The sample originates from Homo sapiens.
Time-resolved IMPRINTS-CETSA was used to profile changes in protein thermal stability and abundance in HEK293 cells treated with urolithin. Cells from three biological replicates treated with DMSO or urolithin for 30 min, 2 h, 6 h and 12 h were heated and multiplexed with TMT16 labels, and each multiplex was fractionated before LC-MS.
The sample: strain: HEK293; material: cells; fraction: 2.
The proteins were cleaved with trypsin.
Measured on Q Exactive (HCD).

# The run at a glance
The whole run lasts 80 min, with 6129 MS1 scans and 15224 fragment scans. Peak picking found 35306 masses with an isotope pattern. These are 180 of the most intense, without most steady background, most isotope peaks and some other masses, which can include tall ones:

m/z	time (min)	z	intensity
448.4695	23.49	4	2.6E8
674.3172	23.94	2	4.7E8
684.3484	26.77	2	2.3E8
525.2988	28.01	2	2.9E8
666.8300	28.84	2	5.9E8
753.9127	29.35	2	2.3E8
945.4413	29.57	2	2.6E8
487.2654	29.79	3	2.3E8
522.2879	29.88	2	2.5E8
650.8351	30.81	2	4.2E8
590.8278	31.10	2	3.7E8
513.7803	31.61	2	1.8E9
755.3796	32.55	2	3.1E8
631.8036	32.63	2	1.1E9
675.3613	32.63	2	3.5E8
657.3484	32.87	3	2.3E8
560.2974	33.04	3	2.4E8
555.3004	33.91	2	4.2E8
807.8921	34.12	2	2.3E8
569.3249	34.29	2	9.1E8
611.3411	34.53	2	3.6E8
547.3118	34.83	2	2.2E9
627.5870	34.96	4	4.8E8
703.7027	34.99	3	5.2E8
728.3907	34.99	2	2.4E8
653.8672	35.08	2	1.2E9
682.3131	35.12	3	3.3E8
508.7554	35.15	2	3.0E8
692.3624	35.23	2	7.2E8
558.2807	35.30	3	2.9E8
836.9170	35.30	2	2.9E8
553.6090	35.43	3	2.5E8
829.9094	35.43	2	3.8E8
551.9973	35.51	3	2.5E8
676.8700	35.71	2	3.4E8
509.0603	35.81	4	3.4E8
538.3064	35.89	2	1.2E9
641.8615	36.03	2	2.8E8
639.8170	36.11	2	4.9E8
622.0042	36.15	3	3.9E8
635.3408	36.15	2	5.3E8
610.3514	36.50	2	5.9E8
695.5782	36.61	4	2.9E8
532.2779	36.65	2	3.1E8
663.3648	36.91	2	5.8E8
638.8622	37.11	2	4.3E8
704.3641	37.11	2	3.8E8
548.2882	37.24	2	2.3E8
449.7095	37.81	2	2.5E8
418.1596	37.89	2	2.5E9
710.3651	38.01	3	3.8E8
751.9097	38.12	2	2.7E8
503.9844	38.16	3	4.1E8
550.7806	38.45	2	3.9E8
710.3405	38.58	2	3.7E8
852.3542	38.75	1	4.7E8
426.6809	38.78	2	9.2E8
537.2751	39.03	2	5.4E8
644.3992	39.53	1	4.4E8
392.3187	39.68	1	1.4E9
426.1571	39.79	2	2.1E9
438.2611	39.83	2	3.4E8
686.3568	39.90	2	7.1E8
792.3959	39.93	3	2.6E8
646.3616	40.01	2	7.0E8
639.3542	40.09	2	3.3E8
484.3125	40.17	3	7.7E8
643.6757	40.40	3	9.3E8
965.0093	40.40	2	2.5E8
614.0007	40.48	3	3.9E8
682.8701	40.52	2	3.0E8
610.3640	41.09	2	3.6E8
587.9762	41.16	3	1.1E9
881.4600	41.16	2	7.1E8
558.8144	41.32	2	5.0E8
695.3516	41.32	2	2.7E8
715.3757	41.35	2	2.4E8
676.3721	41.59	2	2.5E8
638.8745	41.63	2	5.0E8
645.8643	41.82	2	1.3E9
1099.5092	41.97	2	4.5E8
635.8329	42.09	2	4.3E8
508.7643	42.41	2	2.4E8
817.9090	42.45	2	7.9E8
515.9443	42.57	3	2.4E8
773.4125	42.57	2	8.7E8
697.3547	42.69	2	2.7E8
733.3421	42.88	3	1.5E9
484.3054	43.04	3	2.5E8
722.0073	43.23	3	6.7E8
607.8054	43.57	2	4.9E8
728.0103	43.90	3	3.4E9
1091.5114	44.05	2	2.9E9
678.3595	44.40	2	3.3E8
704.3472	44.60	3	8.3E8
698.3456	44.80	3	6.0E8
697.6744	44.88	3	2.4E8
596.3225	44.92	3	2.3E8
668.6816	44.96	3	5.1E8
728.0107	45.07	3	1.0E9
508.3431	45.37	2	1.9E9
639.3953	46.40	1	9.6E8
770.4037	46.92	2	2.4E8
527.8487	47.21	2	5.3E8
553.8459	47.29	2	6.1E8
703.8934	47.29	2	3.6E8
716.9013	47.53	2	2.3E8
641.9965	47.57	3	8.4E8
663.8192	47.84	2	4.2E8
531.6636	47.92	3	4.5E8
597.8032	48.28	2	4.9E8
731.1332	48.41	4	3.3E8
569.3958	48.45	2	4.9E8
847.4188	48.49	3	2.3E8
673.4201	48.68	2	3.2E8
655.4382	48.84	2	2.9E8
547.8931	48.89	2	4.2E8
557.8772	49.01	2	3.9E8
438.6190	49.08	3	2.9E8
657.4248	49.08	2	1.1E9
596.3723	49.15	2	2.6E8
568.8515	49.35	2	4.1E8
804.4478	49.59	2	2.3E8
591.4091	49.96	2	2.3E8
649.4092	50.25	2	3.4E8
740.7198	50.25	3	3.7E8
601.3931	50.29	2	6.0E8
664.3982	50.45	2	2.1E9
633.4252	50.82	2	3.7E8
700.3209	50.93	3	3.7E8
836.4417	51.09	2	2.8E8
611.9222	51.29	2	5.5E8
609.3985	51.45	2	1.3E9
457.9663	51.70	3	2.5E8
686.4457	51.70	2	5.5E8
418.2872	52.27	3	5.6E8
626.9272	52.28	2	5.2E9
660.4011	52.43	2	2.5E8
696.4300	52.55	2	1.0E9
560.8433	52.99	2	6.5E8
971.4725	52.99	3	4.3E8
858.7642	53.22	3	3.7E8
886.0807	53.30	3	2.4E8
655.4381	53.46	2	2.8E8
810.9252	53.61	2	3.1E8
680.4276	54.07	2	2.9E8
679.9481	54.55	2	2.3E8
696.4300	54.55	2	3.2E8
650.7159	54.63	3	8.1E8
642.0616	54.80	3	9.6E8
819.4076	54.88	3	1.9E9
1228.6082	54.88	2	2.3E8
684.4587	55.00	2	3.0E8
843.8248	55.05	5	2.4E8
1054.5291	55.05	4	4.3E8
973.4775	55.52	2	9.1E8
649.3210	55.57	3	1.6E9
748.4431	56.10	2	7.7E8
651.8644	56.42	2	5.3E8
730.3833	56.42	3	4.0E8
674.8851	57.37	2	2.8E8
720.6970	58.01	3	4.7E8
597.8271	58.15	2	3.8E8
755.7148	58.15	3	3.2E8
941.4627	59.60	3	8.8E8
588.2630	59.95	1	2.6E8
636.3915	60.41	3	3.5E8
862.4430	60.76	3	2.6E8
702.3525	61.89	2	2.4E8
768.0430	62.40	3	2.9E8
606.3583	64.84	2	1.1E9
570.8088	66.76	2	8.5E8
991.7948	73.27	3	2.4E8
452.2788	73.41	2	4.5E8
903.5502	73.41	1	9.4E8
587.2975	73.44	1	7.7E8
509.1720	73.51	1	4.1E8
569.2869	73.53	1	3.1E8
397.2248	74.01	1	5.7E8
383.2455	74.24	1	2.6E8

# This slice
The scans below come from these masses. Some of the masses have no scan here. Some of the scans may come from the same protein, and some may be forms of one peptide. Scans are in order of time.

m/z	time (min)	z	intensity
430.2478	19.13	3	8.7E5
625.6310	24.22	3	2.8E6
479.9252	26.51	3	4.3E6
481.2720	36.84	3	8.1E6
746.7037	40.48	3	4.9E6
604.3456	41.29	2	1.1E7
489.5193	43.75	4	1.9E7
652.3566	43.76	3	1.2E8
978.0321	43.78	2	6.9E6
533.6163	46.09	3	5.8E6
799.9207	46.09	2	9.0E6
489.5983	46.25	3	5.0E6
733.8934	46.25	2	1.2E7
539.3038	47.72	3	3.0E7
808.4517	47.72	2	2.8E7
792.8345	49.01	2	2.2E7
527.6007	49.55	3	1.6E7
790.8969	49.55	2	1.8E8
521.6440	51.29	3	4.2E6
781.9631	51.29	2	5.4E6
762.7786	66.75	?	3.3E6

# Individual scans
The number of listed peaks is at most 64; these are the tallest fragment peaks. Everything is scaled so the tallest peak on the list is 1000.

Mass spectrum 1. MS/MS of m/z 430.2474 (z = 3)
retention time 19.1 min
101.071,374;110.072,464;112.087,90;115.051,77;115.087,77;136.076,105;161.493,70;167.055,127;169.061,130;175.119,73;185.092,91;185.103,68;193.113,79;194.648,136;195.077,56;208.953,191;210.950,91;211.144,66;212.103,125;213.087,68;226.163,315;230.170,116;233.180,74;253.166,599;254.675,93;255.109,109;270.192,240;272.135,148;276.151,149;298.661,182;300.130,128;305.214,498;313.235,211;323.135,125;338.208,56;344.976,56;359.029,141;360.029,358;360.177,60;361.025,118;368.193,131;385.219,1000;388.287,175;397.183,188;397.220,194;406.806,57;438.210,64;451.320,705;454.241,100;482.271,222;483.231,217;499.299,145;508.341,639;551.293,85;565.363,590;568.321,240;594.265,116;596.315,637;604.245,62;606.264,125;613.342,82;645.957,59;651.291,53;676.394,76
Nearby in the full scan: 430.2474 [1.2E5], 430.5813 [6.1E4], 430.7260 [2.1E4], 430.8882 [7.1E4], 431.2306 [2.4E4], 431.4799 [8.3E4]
Marked peaks: 451.320: y1 +K(tmtpro), 226.163: y1²⁺, 508.341: y2 +G, 254.675: y2²⁺, 565.363: y3 +G, 270.192: b2 +IR, 385.219: b3 +D, 193.113: b3²⁺, 482.271: b4 +P, 596.315: b5 +N, 298.661: b5²⁺, 676.394: y4-NH3, 253.166: b2-NH3, 368.193: b3-NH3, 568.321: a5, 115.051: int GG, 185.092: int DP-CO, 212.103: int PN, 213.087: int DP, 272.135: int RD, 300.130: int NQG, 397.183: int PNQG, 483.231: int RDPN, 101.071: immonium Q, 112.087: immonium R-NH3, 305.214: cleaved tag
Candidate sequences:
- IRDPNQGGK(tmtpro), very strong

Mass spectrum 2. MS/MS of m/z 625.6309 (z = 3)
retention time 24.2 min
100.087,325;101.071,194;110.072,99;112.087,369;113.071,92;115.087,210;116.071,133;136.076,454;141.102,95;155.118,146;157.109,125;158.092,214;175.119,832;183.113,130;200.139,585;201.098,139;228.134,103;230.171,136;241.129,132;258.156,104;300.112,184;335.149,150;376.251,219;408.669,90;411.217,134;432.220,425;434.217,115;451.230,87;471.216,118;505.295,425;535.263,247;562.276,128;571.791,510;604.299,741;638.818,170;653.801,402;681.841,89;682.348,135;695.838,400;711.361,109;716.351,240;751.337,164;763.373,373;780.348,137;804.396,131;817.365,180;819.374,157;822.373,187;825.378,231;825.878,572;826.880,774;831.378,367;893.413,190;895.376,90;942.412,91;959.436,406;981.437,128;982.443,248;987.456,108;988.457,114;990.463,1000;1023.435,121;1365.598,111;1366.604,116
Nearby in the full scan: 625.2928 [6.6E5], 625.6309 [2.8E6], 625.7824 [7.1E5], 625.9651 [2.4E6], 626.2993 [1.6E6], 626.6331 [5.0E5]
Marked peaks: 175.119: y1 +R, 376.251: b1 +(tmtpro)-A, 505.295: b2 +E, 411.217: b4²⁺ +C(cam)R, 638.818: b9²⁺, 695.838: b10²⁺ +N, 157.109: y1-H2O, 158.092: y1-NH3, 258.156: y2-CH4SO, 535.263: y4-CH4SO, 751.337: y6-CH4SO, 822.373: y7-CH4SO, 893.413: y8-CH4SO, 990.463: y9-CH4SO, 804.396: b4-NH3, 451.230: b5-NH3²⁺, 604.299: precursor-CH4SO³⁺, 112.087: immonium R-NH3, 136.076: immonium Y
Candidate sequences:
- (tmtpro)-AEC(cam)RPAASENYM(ox)R, very strong

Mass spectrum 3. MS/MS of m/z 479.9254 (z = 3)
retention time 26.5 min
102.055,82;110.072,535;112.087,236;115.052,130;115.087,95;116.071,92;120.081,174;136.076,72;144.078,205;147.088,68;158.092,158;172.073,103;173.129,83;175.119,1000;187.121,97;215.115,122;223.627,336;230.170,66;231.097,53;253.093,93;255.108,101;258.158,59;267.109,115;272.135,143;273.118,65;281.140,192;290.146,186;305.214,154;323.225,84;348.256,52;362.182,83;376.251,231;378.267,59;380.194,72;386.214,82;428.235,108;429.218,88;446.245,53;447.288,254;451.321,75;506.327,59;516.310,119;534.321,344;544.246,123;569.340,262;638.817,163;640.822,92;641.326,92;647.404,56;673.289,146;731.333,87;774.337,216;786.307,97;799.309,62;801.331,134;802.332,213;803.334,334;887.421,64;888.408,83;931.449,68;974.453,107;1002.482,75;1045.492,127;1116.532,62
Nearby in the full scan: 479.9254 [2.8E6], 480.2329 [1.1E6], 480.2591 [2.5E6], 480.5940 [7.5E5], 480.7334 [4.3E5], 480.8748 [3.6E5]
Marked peaks: 175.119: y1 +R, 290.146: y2 +D, 446.245: y3 +R, 223.627: y3²⁺, 281.140: y4²⁺ +D, 376.251: b1 +(tmtpro)-A, 447.288: b2 +A, 534.321: b3 +S, 647.404: b4 +L, 158.092: y1-NH3, 272.135: y2-H2O, 273.118: y2-NH3, 428.235: y3-H2O, 429.218: y3-NH3, 215.115: y3-NH3²⁺, 544.246: y4-NH3, 673.289: y5-NH3, 774.337: y6-NH3, 887.421: y7-NH3, 974.453: y8-NH3, 1045.492: y9-NH3, 516.310: b3-H2O, 348.256: a1, 506.327: a3, 231.097: int TE, 102.055: immonium E, 112.087: immonium R-NH3, 305.214: cleaved tag
Candidate sequences:
- (tmtpro)-AASLTEDRDR, very strong

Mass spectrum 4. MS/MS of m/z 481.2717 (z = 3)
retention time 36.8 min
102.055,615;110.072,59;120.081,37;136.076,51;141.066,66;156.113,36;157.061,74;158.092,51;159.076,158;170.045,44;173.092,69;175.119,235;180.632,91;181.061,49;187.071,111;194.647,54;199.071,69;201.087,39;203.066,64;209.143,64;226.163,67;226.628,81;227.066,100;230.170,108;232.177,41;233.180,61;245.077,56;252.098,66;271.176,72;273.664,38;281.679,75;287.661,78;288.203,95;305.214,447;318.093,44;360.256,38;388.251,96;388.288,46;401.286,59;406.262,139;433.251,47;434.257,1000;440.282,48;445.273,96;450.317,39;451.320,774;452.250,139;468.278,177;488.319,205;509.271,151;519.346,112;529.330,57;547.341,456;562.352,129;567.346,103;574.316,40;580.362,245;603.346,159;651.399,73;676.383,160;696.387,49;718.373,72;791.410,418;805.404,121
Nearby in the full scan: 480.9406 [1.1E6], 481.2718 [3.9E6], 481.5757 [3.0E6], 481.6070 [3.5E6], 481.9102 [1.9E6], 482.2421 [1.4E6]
Marked peaks: 451.320: y1 +K(tmtpro), 226.163: y1²⁺, 580.362: y2 +E, 651.399: y3 +A, 434.257: b1 +(tmtpro)-E, 547.341: b2 +L, 676.383: b3 +E, 791.410: b4 +D, 562.352: y2-H2O, 281.679: y2-H2O²⁺, 529.330: b2-H2O, 406.262: a1, 519.346: a2, 159.076: int DA-CO, 173.092: int AE-CO, 187.071: int DA, 201.087: int AE, 227.066: int ED-H2O, 245.077: int ED, 102.055: immonium E, 305.214: cleaved tag
Candidate sequences:
- (tmtpro)-ELEDAEK(tmtpro), moderate
- (tmtpro)-EIEDAEK(tmtpro), very weak

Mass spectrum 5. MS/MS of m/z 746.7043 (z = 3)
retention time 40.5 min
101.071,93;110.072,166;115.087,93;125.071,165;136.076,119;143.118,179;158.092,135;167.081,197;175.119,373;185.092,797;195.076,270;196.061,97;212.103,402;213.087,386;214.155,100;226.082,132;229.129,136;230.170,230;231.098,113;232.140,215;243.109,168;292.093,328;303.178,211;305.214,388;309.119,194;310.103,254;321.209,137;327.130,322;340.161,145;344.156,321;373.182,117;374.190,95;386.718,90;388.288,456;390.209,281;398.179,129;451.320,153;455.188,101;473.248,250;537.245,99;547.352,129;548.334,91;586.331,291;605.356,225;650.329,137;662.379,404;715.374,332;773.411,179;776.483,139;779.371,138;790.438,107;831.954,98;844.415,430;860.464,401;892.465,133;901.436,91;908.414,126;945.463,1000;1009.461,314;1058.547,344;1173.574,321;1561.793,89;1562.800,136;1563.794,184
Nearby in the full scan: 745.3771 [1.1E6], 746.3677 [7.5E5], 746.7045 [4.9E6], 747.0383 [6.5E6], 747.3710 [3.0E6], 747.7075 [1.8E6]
Marked peaks: 175.119: y1 +R, 303.178: y3 +GA, 390.209: y4 +S, 537.245: y5 +M(ox), 650.329: y6 +I, 779.371: y7 +E, 908.414: y8 +E, 1009.461: y9 +T, 892.465: y14²⁺, 213.087: b2 +DP, 327.130: b3 +N, 455.188: b4 +Q, 158.092: y1-NH3, 229.129: y2-NH3, 373.182: y4-NH3, 473.248: y5-CH4SO, 586.331: y6-CH4SO, 715.374: y7-CH4SO, 844.415: y8-CH4SO, 945.463: y9-CH4SO, 1058.547: y10-CH4SO, 1173.574: y11-CH4SO, 860.464: y14-CH4SO²⁺, 195.076: b2-H2O, 309.119: b3-H2O, 310.103: b3-NH3, 185.092: a2, 243.109: int QGG, 340.161: int PNQ, 547.352: int GGK(tmtpro), 605.356: int GK(tmtpro)D, 662.379: int GGK(tmtpro)D, 101.071: immonium Q, 305.214: cleaved tag
Candidate sequences:
- DPNQGGK(tmtpro)DITEEIM(ox)SGAR, very strong

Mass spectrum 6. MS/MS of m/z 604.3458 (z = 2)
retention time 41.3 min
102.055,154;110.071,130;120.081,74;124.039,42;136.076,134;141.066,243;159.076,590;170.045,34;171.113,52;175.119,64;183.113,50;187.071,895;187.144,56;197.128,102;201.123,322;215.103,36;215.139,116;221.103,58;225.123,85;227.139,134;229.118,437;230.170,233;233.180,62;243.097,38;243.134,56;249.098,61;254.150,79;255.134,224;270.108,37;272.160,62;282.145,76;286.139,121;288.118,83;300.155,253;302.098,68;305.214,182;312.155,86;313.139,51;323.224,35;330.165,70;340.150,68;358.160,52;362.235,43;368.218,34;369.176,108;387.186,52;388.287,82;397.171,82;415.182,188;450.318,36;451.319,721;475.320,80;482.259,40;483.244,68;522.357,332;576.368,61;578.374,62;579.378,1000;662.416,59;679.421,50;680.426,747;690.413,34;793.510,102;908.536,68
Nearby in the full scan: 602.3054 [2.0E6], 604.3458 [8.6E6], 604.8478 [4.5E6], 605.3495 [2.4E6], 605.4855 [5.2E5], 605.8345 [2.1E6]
Marked peaks: 451.319: y1 +K(tmtpro), 522.357: y2 +A, 579.378: y3 +G, 680.426: y4 +T, 793.510: y5 +L, 908.536: y6 +D, 187.071: b2 +GE, 300.155: b3 +L, 415.182: b4 +D, 662.416: y4-H2O, 282.145: b3-H2O, 397.171: b4-H2O, 159.076: a2, 272.160: a3, 387.186: a4, 187.144: int LT-CO, 197.128: int LT-H2O, 201.123: int LD-CO, 215.139: int LT, 225.123: int EL-H2O, 229.118: int LD, 243.134: int EL, 312.155: int DLT-H2O, 330.165: int DLT, 340.150: int ELD-H2O, 358.160: int ELD, 102.055: immonium E, 305.214: cleaved tag
Candidate sequences:
- GELDLTGAK(tmtpro), very strong

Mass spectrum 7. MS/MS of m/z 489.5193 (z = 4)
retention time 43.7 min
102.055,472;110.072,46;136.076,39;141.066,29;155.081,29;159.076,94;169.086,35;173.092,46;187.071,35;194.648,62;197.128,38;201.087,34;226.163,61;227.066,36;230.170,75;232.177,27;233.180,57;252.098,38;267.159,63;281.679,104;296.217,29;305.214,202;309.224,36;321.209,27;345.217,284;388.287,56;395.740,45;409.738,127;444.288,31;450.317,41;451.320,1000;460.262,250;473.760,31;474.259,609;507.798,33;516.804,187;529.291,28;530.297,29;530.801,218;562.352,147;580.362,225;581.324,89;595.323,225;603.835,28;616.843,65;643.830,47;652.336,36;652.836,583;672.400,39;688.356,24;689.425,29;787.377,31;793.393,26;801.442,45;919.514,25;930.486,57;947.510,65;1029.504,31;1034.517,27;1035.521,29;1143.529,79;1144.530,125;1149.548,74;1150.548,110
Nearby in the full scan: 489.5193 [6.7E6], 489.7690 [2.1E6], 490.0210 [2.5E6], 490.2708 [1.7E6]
Marked peaks: 451.320: y1 +K(tmtpro), 226.163: y1²⁺, 580.362: y2 +E, 689.425: b3 +(tmtpro)-RLD, 345.217: b3²⁺, 409.738: b4²⁺ +E, 947.510: b5 +E, 474.259: b5²⁺, 530.801: b6²⁺ +L, 595.323: b7²⁺ +E, 652.836: b8²⁺ +D, 688.356: b9²⁺ +A, 562.352: y2-H2O, 281.679: y2-H2O²⁺, 672.400: b3-NH3, 801.442: b4-NH3, 930.486: b5-NH3, 643.830: b8-H2O²⁺, 919.514: a5, 159.076: int DA-CO, 173.092: int AE-CO, 187.071: int DA, 201.087: int AE, 102.055: immonium E, 305.214: cleaved tag
Candidate sequences:
- (tmtpro)-RLDEELEDAEK(tmtpro), very strong

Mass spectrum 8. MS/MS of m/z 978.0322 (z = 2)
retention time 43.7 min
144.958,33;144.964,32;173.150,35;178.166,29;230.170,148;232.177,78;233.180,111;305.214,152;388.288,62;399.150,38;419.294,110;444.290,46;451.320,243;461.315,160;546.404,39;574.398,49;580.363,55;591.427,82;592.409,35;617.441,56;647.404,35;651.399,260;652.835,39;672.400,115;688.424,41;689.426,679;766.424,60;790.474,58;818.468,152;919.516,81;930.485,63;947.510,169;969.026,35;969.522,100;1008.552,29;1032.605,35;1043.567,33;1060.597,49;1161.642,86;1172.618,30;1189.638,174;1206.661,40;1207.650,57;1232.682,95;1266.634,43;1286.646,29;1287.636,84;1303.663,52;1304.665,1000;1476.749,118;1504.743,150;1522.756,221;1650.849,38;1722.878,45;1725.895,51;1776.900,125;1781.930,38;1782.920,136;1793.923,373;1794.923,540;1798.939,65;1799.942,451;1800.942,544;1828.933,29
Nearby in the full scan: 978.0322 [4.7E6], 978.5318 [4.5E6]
The same neutral mass as scan 7, at another charge and at about the same time. Shared peaks include scan 7's b3, b5, b8²⁺, y1 and y2.
Marked peaks: 451.320: y1 +K(tmtpro), 580.363: y2 +E, 651.399: y3 +A, 766.424: y4 +D, 1008.552: y6 +LE, 1266.634: y8 +EE, 461.315: b1 +(tmtpro)-R, 574.398: b2 +L, 689.426: b3 +D, 818.468: b4 +E, 947.510: b5 +E, 1060.597: b6 +L, 1189.638: b7 +E, 1304.665: b8 +D, 652.835: b8²⁺, 1504.743: b10 +AE, 1476.749: y10-H2O, 672.400: b3-NH3, 930.485: b5-NH3, 1043.567: b6-NH3, 1172.618: b7-NH3, 1286.646: b8-H2O, 1287.636: b8-NH3, 546.404: a2, 790.474: a4, 919.516: a5, 1032.605: a6, 1161.642: a7, 969.026: precursor-H2O²⁺, 969.522: precursor-NH3²⁺, 305.214: cleaved tag
Candidate sequences:
- (tmtpro)-RLDEELEDAEK(tmtpro), very strong

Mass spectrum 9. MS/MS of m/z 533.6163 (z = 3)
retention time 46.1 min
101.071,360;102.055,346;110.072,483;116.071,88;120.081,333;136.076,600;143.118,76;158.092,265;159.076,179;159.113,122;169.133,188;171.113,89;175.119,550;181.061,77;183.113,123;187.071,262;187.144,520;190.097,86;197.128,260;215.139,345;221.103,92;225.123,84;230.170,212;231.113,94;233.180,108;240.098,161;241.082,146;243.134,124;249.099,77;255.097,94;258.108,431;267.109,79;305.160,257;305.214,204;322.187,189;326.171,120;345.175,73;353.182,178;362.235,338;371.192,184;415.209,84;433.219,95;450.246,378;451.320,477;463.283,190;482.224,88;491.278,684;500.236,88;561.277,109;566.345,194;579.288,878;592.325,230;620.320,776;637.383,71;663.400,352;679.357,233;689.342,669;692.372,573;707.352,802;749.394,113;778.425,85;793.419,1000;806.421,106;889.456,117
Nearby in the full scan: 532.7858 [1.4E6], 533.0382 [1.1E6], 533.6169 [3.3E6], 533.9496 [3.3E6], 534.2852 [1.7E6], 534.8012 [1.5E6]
Marked peaks: 175.119: y1 +R, 322.187: y2 +F, 450.246: y3 +Q, 579.288: y4 +E, 692.372: y5 +L, 793.419: y6 +T, 362.235: b1 +(tmtpro)-G, 491.278: b2 +E, 620.320: b3 +E, 707.352: b4 +S, 806.421: b5 +V, 158.092: y1-NH3, 305.160: y2-NH3, 433.219: y3-NH3, 561.277: y4-H2O, 689.342: b4-H2O, 889.456: b6-H2O, 463.283: a2, 592.325: a3, 679.357: a4, 778.425: a5, 187.144: int TL-CO, 197.128: int TL-H2O, 215.139: int TL, 225.123: int LE-H2O, 240.098: int EQ-H2O, 243.134: int LE, 258.108: int EQ, 353.182: int LEQ-H2O, 371.192: int LEQ, 101.071: immonium Q, 102.055: immonium E, 120.081: immonium F, 305.214: cleaved tag
Candidate sequences:
- (tmtpro)-GEESVTLEQFR, very strong

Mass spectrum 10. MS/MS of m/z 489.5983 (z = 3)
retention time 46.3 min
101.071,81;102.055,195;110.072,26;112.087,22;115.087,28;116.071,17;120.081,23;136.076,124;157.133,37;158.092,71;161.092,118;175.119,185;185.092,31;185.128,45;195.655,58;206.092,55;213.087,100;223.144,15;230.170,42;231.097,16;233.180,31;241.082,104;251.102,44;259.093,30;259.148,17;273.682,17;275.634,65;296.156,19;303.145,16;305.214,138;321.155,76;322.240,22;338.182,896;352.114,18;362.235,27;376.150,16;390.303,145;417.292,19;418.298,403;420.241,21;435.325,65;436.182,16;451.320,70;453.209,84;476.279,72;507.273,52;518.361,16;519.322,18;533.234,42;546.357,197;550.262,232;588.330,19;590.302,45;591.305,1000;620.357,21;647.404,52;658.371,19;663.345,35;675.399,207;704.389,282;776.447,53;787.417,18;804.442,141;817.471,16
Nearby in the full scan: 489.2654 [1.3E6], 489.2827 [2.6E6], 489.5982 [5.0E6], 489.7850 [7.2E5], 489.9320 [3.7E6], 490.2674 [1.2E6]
Marked peaks: 175.119: y1 +R, 338.182: y2 +Y, 453.209: y3 +D, 550.262: y4 +P, 275.634: y4²⁺, 663.345: y5 +I, 418.298: b1 +(tmtpro)-I, 546.357: b2 +Q, 675.399: b3 +E, 804.442: b4 +E, 158.092: y1-NH3, 321.155: y2-NH3, 436.182: y3-NH3, 533.234: y4-NH3, 658.371: b3-NH3, 787.417: b4-NH3, 390.303: a1, 518.361: a2, 647.404: a3, 776.447: a4, 185.092: int PD-CO, 213.087: int PD, 231.097: int EE-CO, 241.082: int EE-H2O, 259.093: int EE, 376.150: int PDY, 101.071: immonium Q, 102.055: immonium E, 112.087: immonium R-NH3, 136.076: immonium Y, 305.214: cleaved tag
Candidate sequences:
- (tmtpro)-IQEEIPDYR, very strong

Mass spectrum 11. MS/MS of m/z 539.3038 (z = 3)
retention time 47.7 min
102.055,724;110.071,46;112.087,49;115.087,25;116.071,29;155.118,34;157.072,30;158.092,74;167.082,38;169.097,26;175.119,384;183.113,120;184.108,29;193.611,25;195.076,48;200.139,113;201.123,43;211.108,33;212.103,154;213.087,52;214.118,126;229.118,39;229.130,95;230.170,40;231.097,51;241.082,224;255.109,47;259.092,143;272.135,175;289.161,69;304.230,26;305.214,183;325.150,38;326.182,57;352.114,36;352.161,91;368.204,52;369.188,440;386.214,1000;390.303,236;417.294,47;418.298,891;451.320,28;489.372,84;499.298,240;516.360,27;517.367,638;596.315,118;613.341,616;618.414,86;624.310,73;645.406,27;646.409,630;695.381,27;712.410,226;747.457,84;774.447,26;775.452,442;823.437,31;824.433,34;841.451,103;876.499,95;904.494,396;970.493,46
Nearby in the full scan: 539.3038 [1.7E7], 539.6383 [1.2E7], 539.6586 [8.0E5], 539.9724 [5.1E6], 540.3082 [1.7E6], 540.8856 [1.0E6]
Marked peaks: 175.119: y1 +R, 289.161: y2 +N, 386.214: y3 +P, 193.611: y3²⁺, 499.298: y4 +I, 613.341: y5 +N, 712.410: y6 +V, 841.451: y7 +E, 970.493: y8 +E, 418.298: b1 +(tmtpro)-L, 517.367: b2 +V, 646.409: b3 +E, 775.452: b4 +E, 904.494: b5 +E, 158.092: y1-NH3, 272.135: y2-NH3, 368.204: y3-H2O, 369.188: y3-NH3, 596.315: y5-NH3, 695.381: y6-NH3, 823.437: y7-H2O, 824.433: y7-NH3, 390.303: a1, 489.372: a2, 618.414: a3, 747.457: a4, 876.499: a5, 184.108: int PN-CO, 201.123: int VE-CO, 211.108: int VE-H2O, 212.103: int PN, 214.118: int VN, 229.118: int VE, 231.097: int EE-CO, 241.082: int EE-H2O, 259.092: int EE, 102.055: immonium E, 112.087: immonium R-NH3, 305.214: cleaved tag
Candidate sequences:
- (tmtpro)-LVEEEVNIPNR, very strong

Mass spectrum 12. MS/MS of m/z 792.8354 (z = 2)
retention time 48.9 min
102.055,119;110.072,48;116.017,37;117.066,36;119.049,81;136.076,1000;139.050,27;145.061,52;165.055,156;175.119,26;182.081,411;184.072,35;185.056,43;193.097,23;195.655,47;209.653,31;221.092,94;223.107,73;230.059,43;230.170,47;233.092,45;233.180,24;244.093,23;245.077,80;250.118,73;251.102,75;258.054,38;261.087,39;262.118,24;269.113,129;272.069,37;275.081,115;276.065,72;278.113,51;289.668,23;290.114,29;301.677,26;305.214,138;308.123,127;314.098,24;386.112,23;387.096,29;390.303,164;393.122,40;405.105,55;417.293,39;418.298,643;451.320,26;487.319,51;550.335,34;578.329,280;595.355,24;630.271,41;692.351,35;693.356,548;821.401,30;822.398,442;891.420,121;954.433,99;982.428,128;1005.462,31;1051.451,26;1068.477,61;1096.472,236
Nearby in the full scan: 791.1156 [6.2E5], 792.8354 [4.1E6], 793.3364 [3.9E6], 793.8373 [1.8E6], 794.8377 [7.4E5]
Marked peaks: 182.081: y1 +Y, 269.113: y2 +S, 418.298: b1 +(tmtpro)-I, 578.329: b2 +C(cam), 693.356: b3 +D, 822.398: b4 +E, 982.428: b5 +C(cam), 1096.472: b6 +N, 251.102: y2-H2O, 308.123: y3-H2O, 390.303: a1, 550.335: a2, 954.433: a5, 1068.477: a6, 117.066: int GS-CO, 145.061: int GS, 193.097: int YG-CO, 221.092: int YG, 245.077: int DE, 250.118: int NY-CO, 275.081: int C(cam)N, 276.065: int C(cam)D, 278.113: int NY, 387.096: int C(cam)DE-H2O, 405.105: int C(cam)DE, 102.055: immonium E, 136.076: immonium Y, 305.214: cleaved tag
Candidate sequences:
- (tmtpro)-IC(cam)DEC(cam)NYGSY, very strong

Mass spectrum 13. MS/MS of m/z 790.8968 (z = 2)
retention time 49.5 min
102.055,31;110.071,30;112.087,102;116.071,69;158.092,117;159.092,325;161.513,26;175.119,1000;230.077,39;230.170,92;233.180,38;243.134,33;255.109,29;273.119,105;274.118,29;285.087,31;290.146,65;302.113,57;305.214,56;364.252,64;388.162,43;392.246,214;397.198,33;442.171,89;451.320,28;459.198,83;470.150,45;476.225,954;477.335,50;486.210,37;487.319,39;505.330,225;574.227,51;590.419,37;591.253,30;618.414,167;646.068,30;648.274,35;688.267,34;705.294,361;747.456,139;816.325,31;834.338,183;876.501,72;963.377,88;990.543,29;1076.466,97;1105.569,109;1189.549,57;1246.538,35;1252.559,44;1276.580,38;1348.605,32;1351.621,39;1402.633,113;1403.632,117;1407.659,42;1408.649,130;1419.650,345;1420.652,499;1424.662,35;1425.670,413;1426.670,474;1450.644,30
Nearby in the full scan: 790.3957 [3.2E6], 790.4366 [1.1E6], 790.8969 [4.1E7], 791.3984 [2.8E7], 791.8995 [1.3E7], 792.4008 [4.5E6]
Marked peaks: 175.119: y1 +R, 290.146: y2 +D, 476.225: y3 +W, 591.253: y4 +D, 648.274: y5 +G, 705.294: y6 +G, 834.338: y7 +E, 963.377: y8 +E, 1076.466: y9 +I, 1189.549: y10 +L, 392.246: b1 +(tmtpro)-S, 505.330: b2 +L, 618.414: b3 +I, 747.456: b4 +E, 876.501: b5 +E, 990.543: b7 +GG, 1105.569: b8 +D, 158.092: y1-NH3, 273.119: y2-NH3, 459.198: y3-NH3, 574.227: y4-NH3, 688.267: y6-NH3, 816.325: y7-H2O, 487.319: b2-H2O, 364.252: a1, 477.335: a2, 590.419: a3, 230.077: int GGD, 243.134: int IE, 274.118: int DW-CO, 302.113: int DW, 102.055: immonium E, 112.087: immonium R-NH3, 159.092: immonium W, 305.214: cleaved tag
Candidate sequences:
- (tmtpro)-SLIEEGGDWDR, very strong

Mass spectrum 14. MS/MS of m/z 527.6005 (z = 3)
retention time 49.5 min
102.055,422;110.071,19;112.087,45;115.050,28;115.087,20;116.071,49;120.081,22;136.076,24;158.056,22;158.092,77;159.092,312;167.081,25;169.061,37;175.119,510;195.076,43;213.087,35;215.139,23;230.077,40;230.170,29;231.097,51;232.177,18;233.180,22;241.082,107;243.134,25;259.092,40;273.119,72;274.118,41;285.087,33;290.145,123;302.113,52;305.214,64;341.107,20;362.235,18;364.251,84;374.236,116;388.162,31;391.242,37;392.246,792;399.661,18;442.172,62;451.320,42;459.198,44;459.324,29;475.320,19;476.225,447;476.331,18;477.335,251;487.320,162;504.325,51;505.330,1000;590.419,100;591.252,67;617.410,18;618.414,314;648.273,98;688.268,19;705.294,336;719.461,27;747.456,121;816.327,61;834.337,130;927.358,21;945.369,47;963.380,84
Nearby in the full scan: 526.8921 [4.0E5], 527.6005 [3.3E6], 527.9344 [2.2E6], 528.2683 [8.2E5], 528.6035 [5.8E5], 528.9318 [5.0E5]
Same neutral mass as scan 13, at another charge and at about the same time. The peaks in common include that scan's y1, y2, y3, y4, y5, y6, y7 and y8.
Marked peaks: 175.119: y1 +R, 290.145: y2 +D, 476.225: y3 +W, 591.252: y4 +D, 648.273: y5 +G, 705.294: y6 +G, 834.337: y7 +E, 963.380: y8 +E, 392.246: b1 +(tmtpro)-S, 505.330: b2 +L, 618.414: b3 +I, 747.456: b4 +E, 158.092: y1-NH3, 273.119: y2-NH3, 459.198: y3-NH3, 688.268: y6-NH3, 816.327: y7-H2O, 945.369: y8-H2O, 487.320: b2-H2O, 364.251: a1, 477.335: a2, 590.419: a3, 719.461: a4, 115.050: int GG, 215.139: int IE-CO, 230.077: int GGD, 231.097: int EE-CO, 241.082: int EE-H2O, 243.134: int IE, 259.092: int EE, 274.118: int DW-CO, 302.113: int DW, 102.055: immonium E, 112.087: immonium R-NH3, 159.092: immonium W, 305.214: cleaved tag
Candidate sequences:
- (tmtpro)-SLIEEGGDWDR, very strong

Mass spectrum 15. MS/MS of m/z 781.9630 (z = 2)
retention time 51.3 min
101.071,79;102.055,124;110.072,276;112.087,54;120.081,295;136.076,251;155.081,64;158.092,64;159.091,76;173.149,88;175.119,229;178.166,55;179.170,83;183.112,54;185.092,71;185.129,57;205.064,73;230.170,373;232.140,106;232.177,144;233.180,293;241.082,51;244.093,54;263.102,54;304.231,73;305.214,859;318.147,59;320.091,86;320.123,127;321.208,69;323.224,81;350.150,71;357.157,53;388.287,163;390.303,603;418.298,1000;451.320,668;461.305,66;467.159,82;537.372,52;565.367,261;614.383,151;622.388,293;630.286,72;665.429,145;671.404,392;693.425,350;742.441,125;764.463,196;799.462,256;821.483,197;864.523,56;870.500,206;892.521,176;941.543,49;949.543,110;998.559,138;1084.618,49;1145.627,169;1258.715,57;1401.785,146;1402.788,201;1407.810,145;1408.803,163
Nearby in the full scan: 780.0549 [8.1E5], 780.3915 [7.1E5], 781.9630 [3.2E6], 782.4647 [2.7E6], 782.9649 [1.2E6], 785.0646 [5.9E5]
Marked peaks: 451.320: y1 +K(tmtpro), 614.383: y2 +Y, 671.404: y3 +G, 742.441: y4 +A, 799.462: y5 +G, 870.500: y6 +A, 941.543: y7 +A, 998.559: y8 +G, 1145.627: y9 +F, 418.298: b1 +(tmtpro)-I, 565.367: b2 +F, 622.388: b3 +G, 693.425: b4 +A, 764.463: b5 +A, 821.483: b6 +G, 892.521: b7 +A, 949.543: b8 +G, 390.303: a1, 537.372: a2, 665.429: a4, 864.523: a7, 120.081: immonium F, 136.076: immonium Y, 305.214: cleaved tag
Candidate sequences:
- (tmtpro)-IFGAAGAGYK(tmtpro), very strong

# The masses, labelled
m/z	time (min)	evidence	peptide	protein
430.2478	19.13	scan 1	IRDPNQGGK(tmtpro)	EIF4G1 (or a close relative)
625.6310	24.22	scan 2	(tmtpro)-AEC(cam)RPAASENYM(ox)R	GTF2F2
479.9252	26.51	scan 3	(tmtpro)-AASLTEDRDR	EIF4G1
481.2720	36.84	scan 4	(tmtpro)-ELEDAEK(tmtpro) (I or L uncertain)	PSMD6 (or a close relative)
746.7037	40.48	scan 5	DPNQGGK(tmtpro)DITEEIM(ox)SGAR	EIF4G1
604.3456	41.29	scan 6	GELDLTGAK(tmtpro)	GTF2F2
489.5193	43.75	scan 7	(tmtpro)-RLDEELEDAEK(tmtpro)	PSMD6
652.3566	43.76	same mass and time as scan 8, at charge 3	(tmtpro)-RLDEELEDAEK(tmtpro)	PSMD6
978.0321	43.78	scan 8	(tmtpro)-RLDEELEDAEK(tmtpro)	PSMD6
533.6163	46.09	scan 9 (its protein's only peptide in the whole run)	(tmtpro)-GEESVTLEQFR	ZZEF1 (rests on one peptide)
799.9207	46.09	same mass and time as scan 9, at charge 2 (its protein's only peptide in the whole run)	(tmtpro)-GEESVTLEQFR	ZZEF1 (rests on one peptide)
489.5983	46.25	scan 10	(tmtpro)-IQEEIPDYR	PRPSAP2
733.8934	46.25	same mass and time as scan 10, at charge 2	(tmtpro)-IQEEIPDYR	PRPSAP2
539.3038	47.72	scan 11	(tmtpro)-LVEEEVNIPNR	MAT2B
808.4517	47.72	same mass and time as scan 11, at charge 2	(tmtpro)-LVEEEVNIPNR	MAT2B
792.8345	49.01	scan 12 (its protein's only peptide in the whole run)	(tmtpro)-IC(cam)DEC(cam)NYGSY	PHF5A (rests on one peptide)
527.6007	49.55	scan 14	(tmtpro)-SLIEEGGDWDR	PSMD6
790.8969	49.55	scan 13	(tmtpro)-SLIEEGGDWDR	PSMD6
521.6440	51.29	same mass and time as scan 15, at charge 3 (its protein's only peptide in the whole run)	(tmtpro)-IFGAAGAGYK(tmtpro)	INPP1 (rests on one peptide)
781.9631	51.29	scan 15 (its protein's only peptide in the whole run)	(tmtpro)-IFGAAGAGYK(tmtpro)	INPP1 (rests on one peptide)
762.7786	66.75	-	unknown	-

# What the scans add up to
- Scans 1, 3 and 5: 3 peptides of Eukaryotic translation initiation factor 4 gamma 1 (EIF4G1, Q04637). These scans cover residues 182-201 and 1207-1216 of its 1599 residues. 1 of the peptides could also come from a close relative.
- Scans 2 and 6: 2 peptides of General transcription factor IIF subunit 2 (GTF2F2, P13984). These scans cover residues 5-13 and 114-126 of its 249 residues.
- Scans 4, 7, 8, 13 and 14: 3 peptides of 26S proteasome non-ATPase regulatory subunit 6 (PSMD6, Q15008). These scans cover residues 83-93 and 166-176 of its 389 residues. 1 of the peptides could also come from a close relative.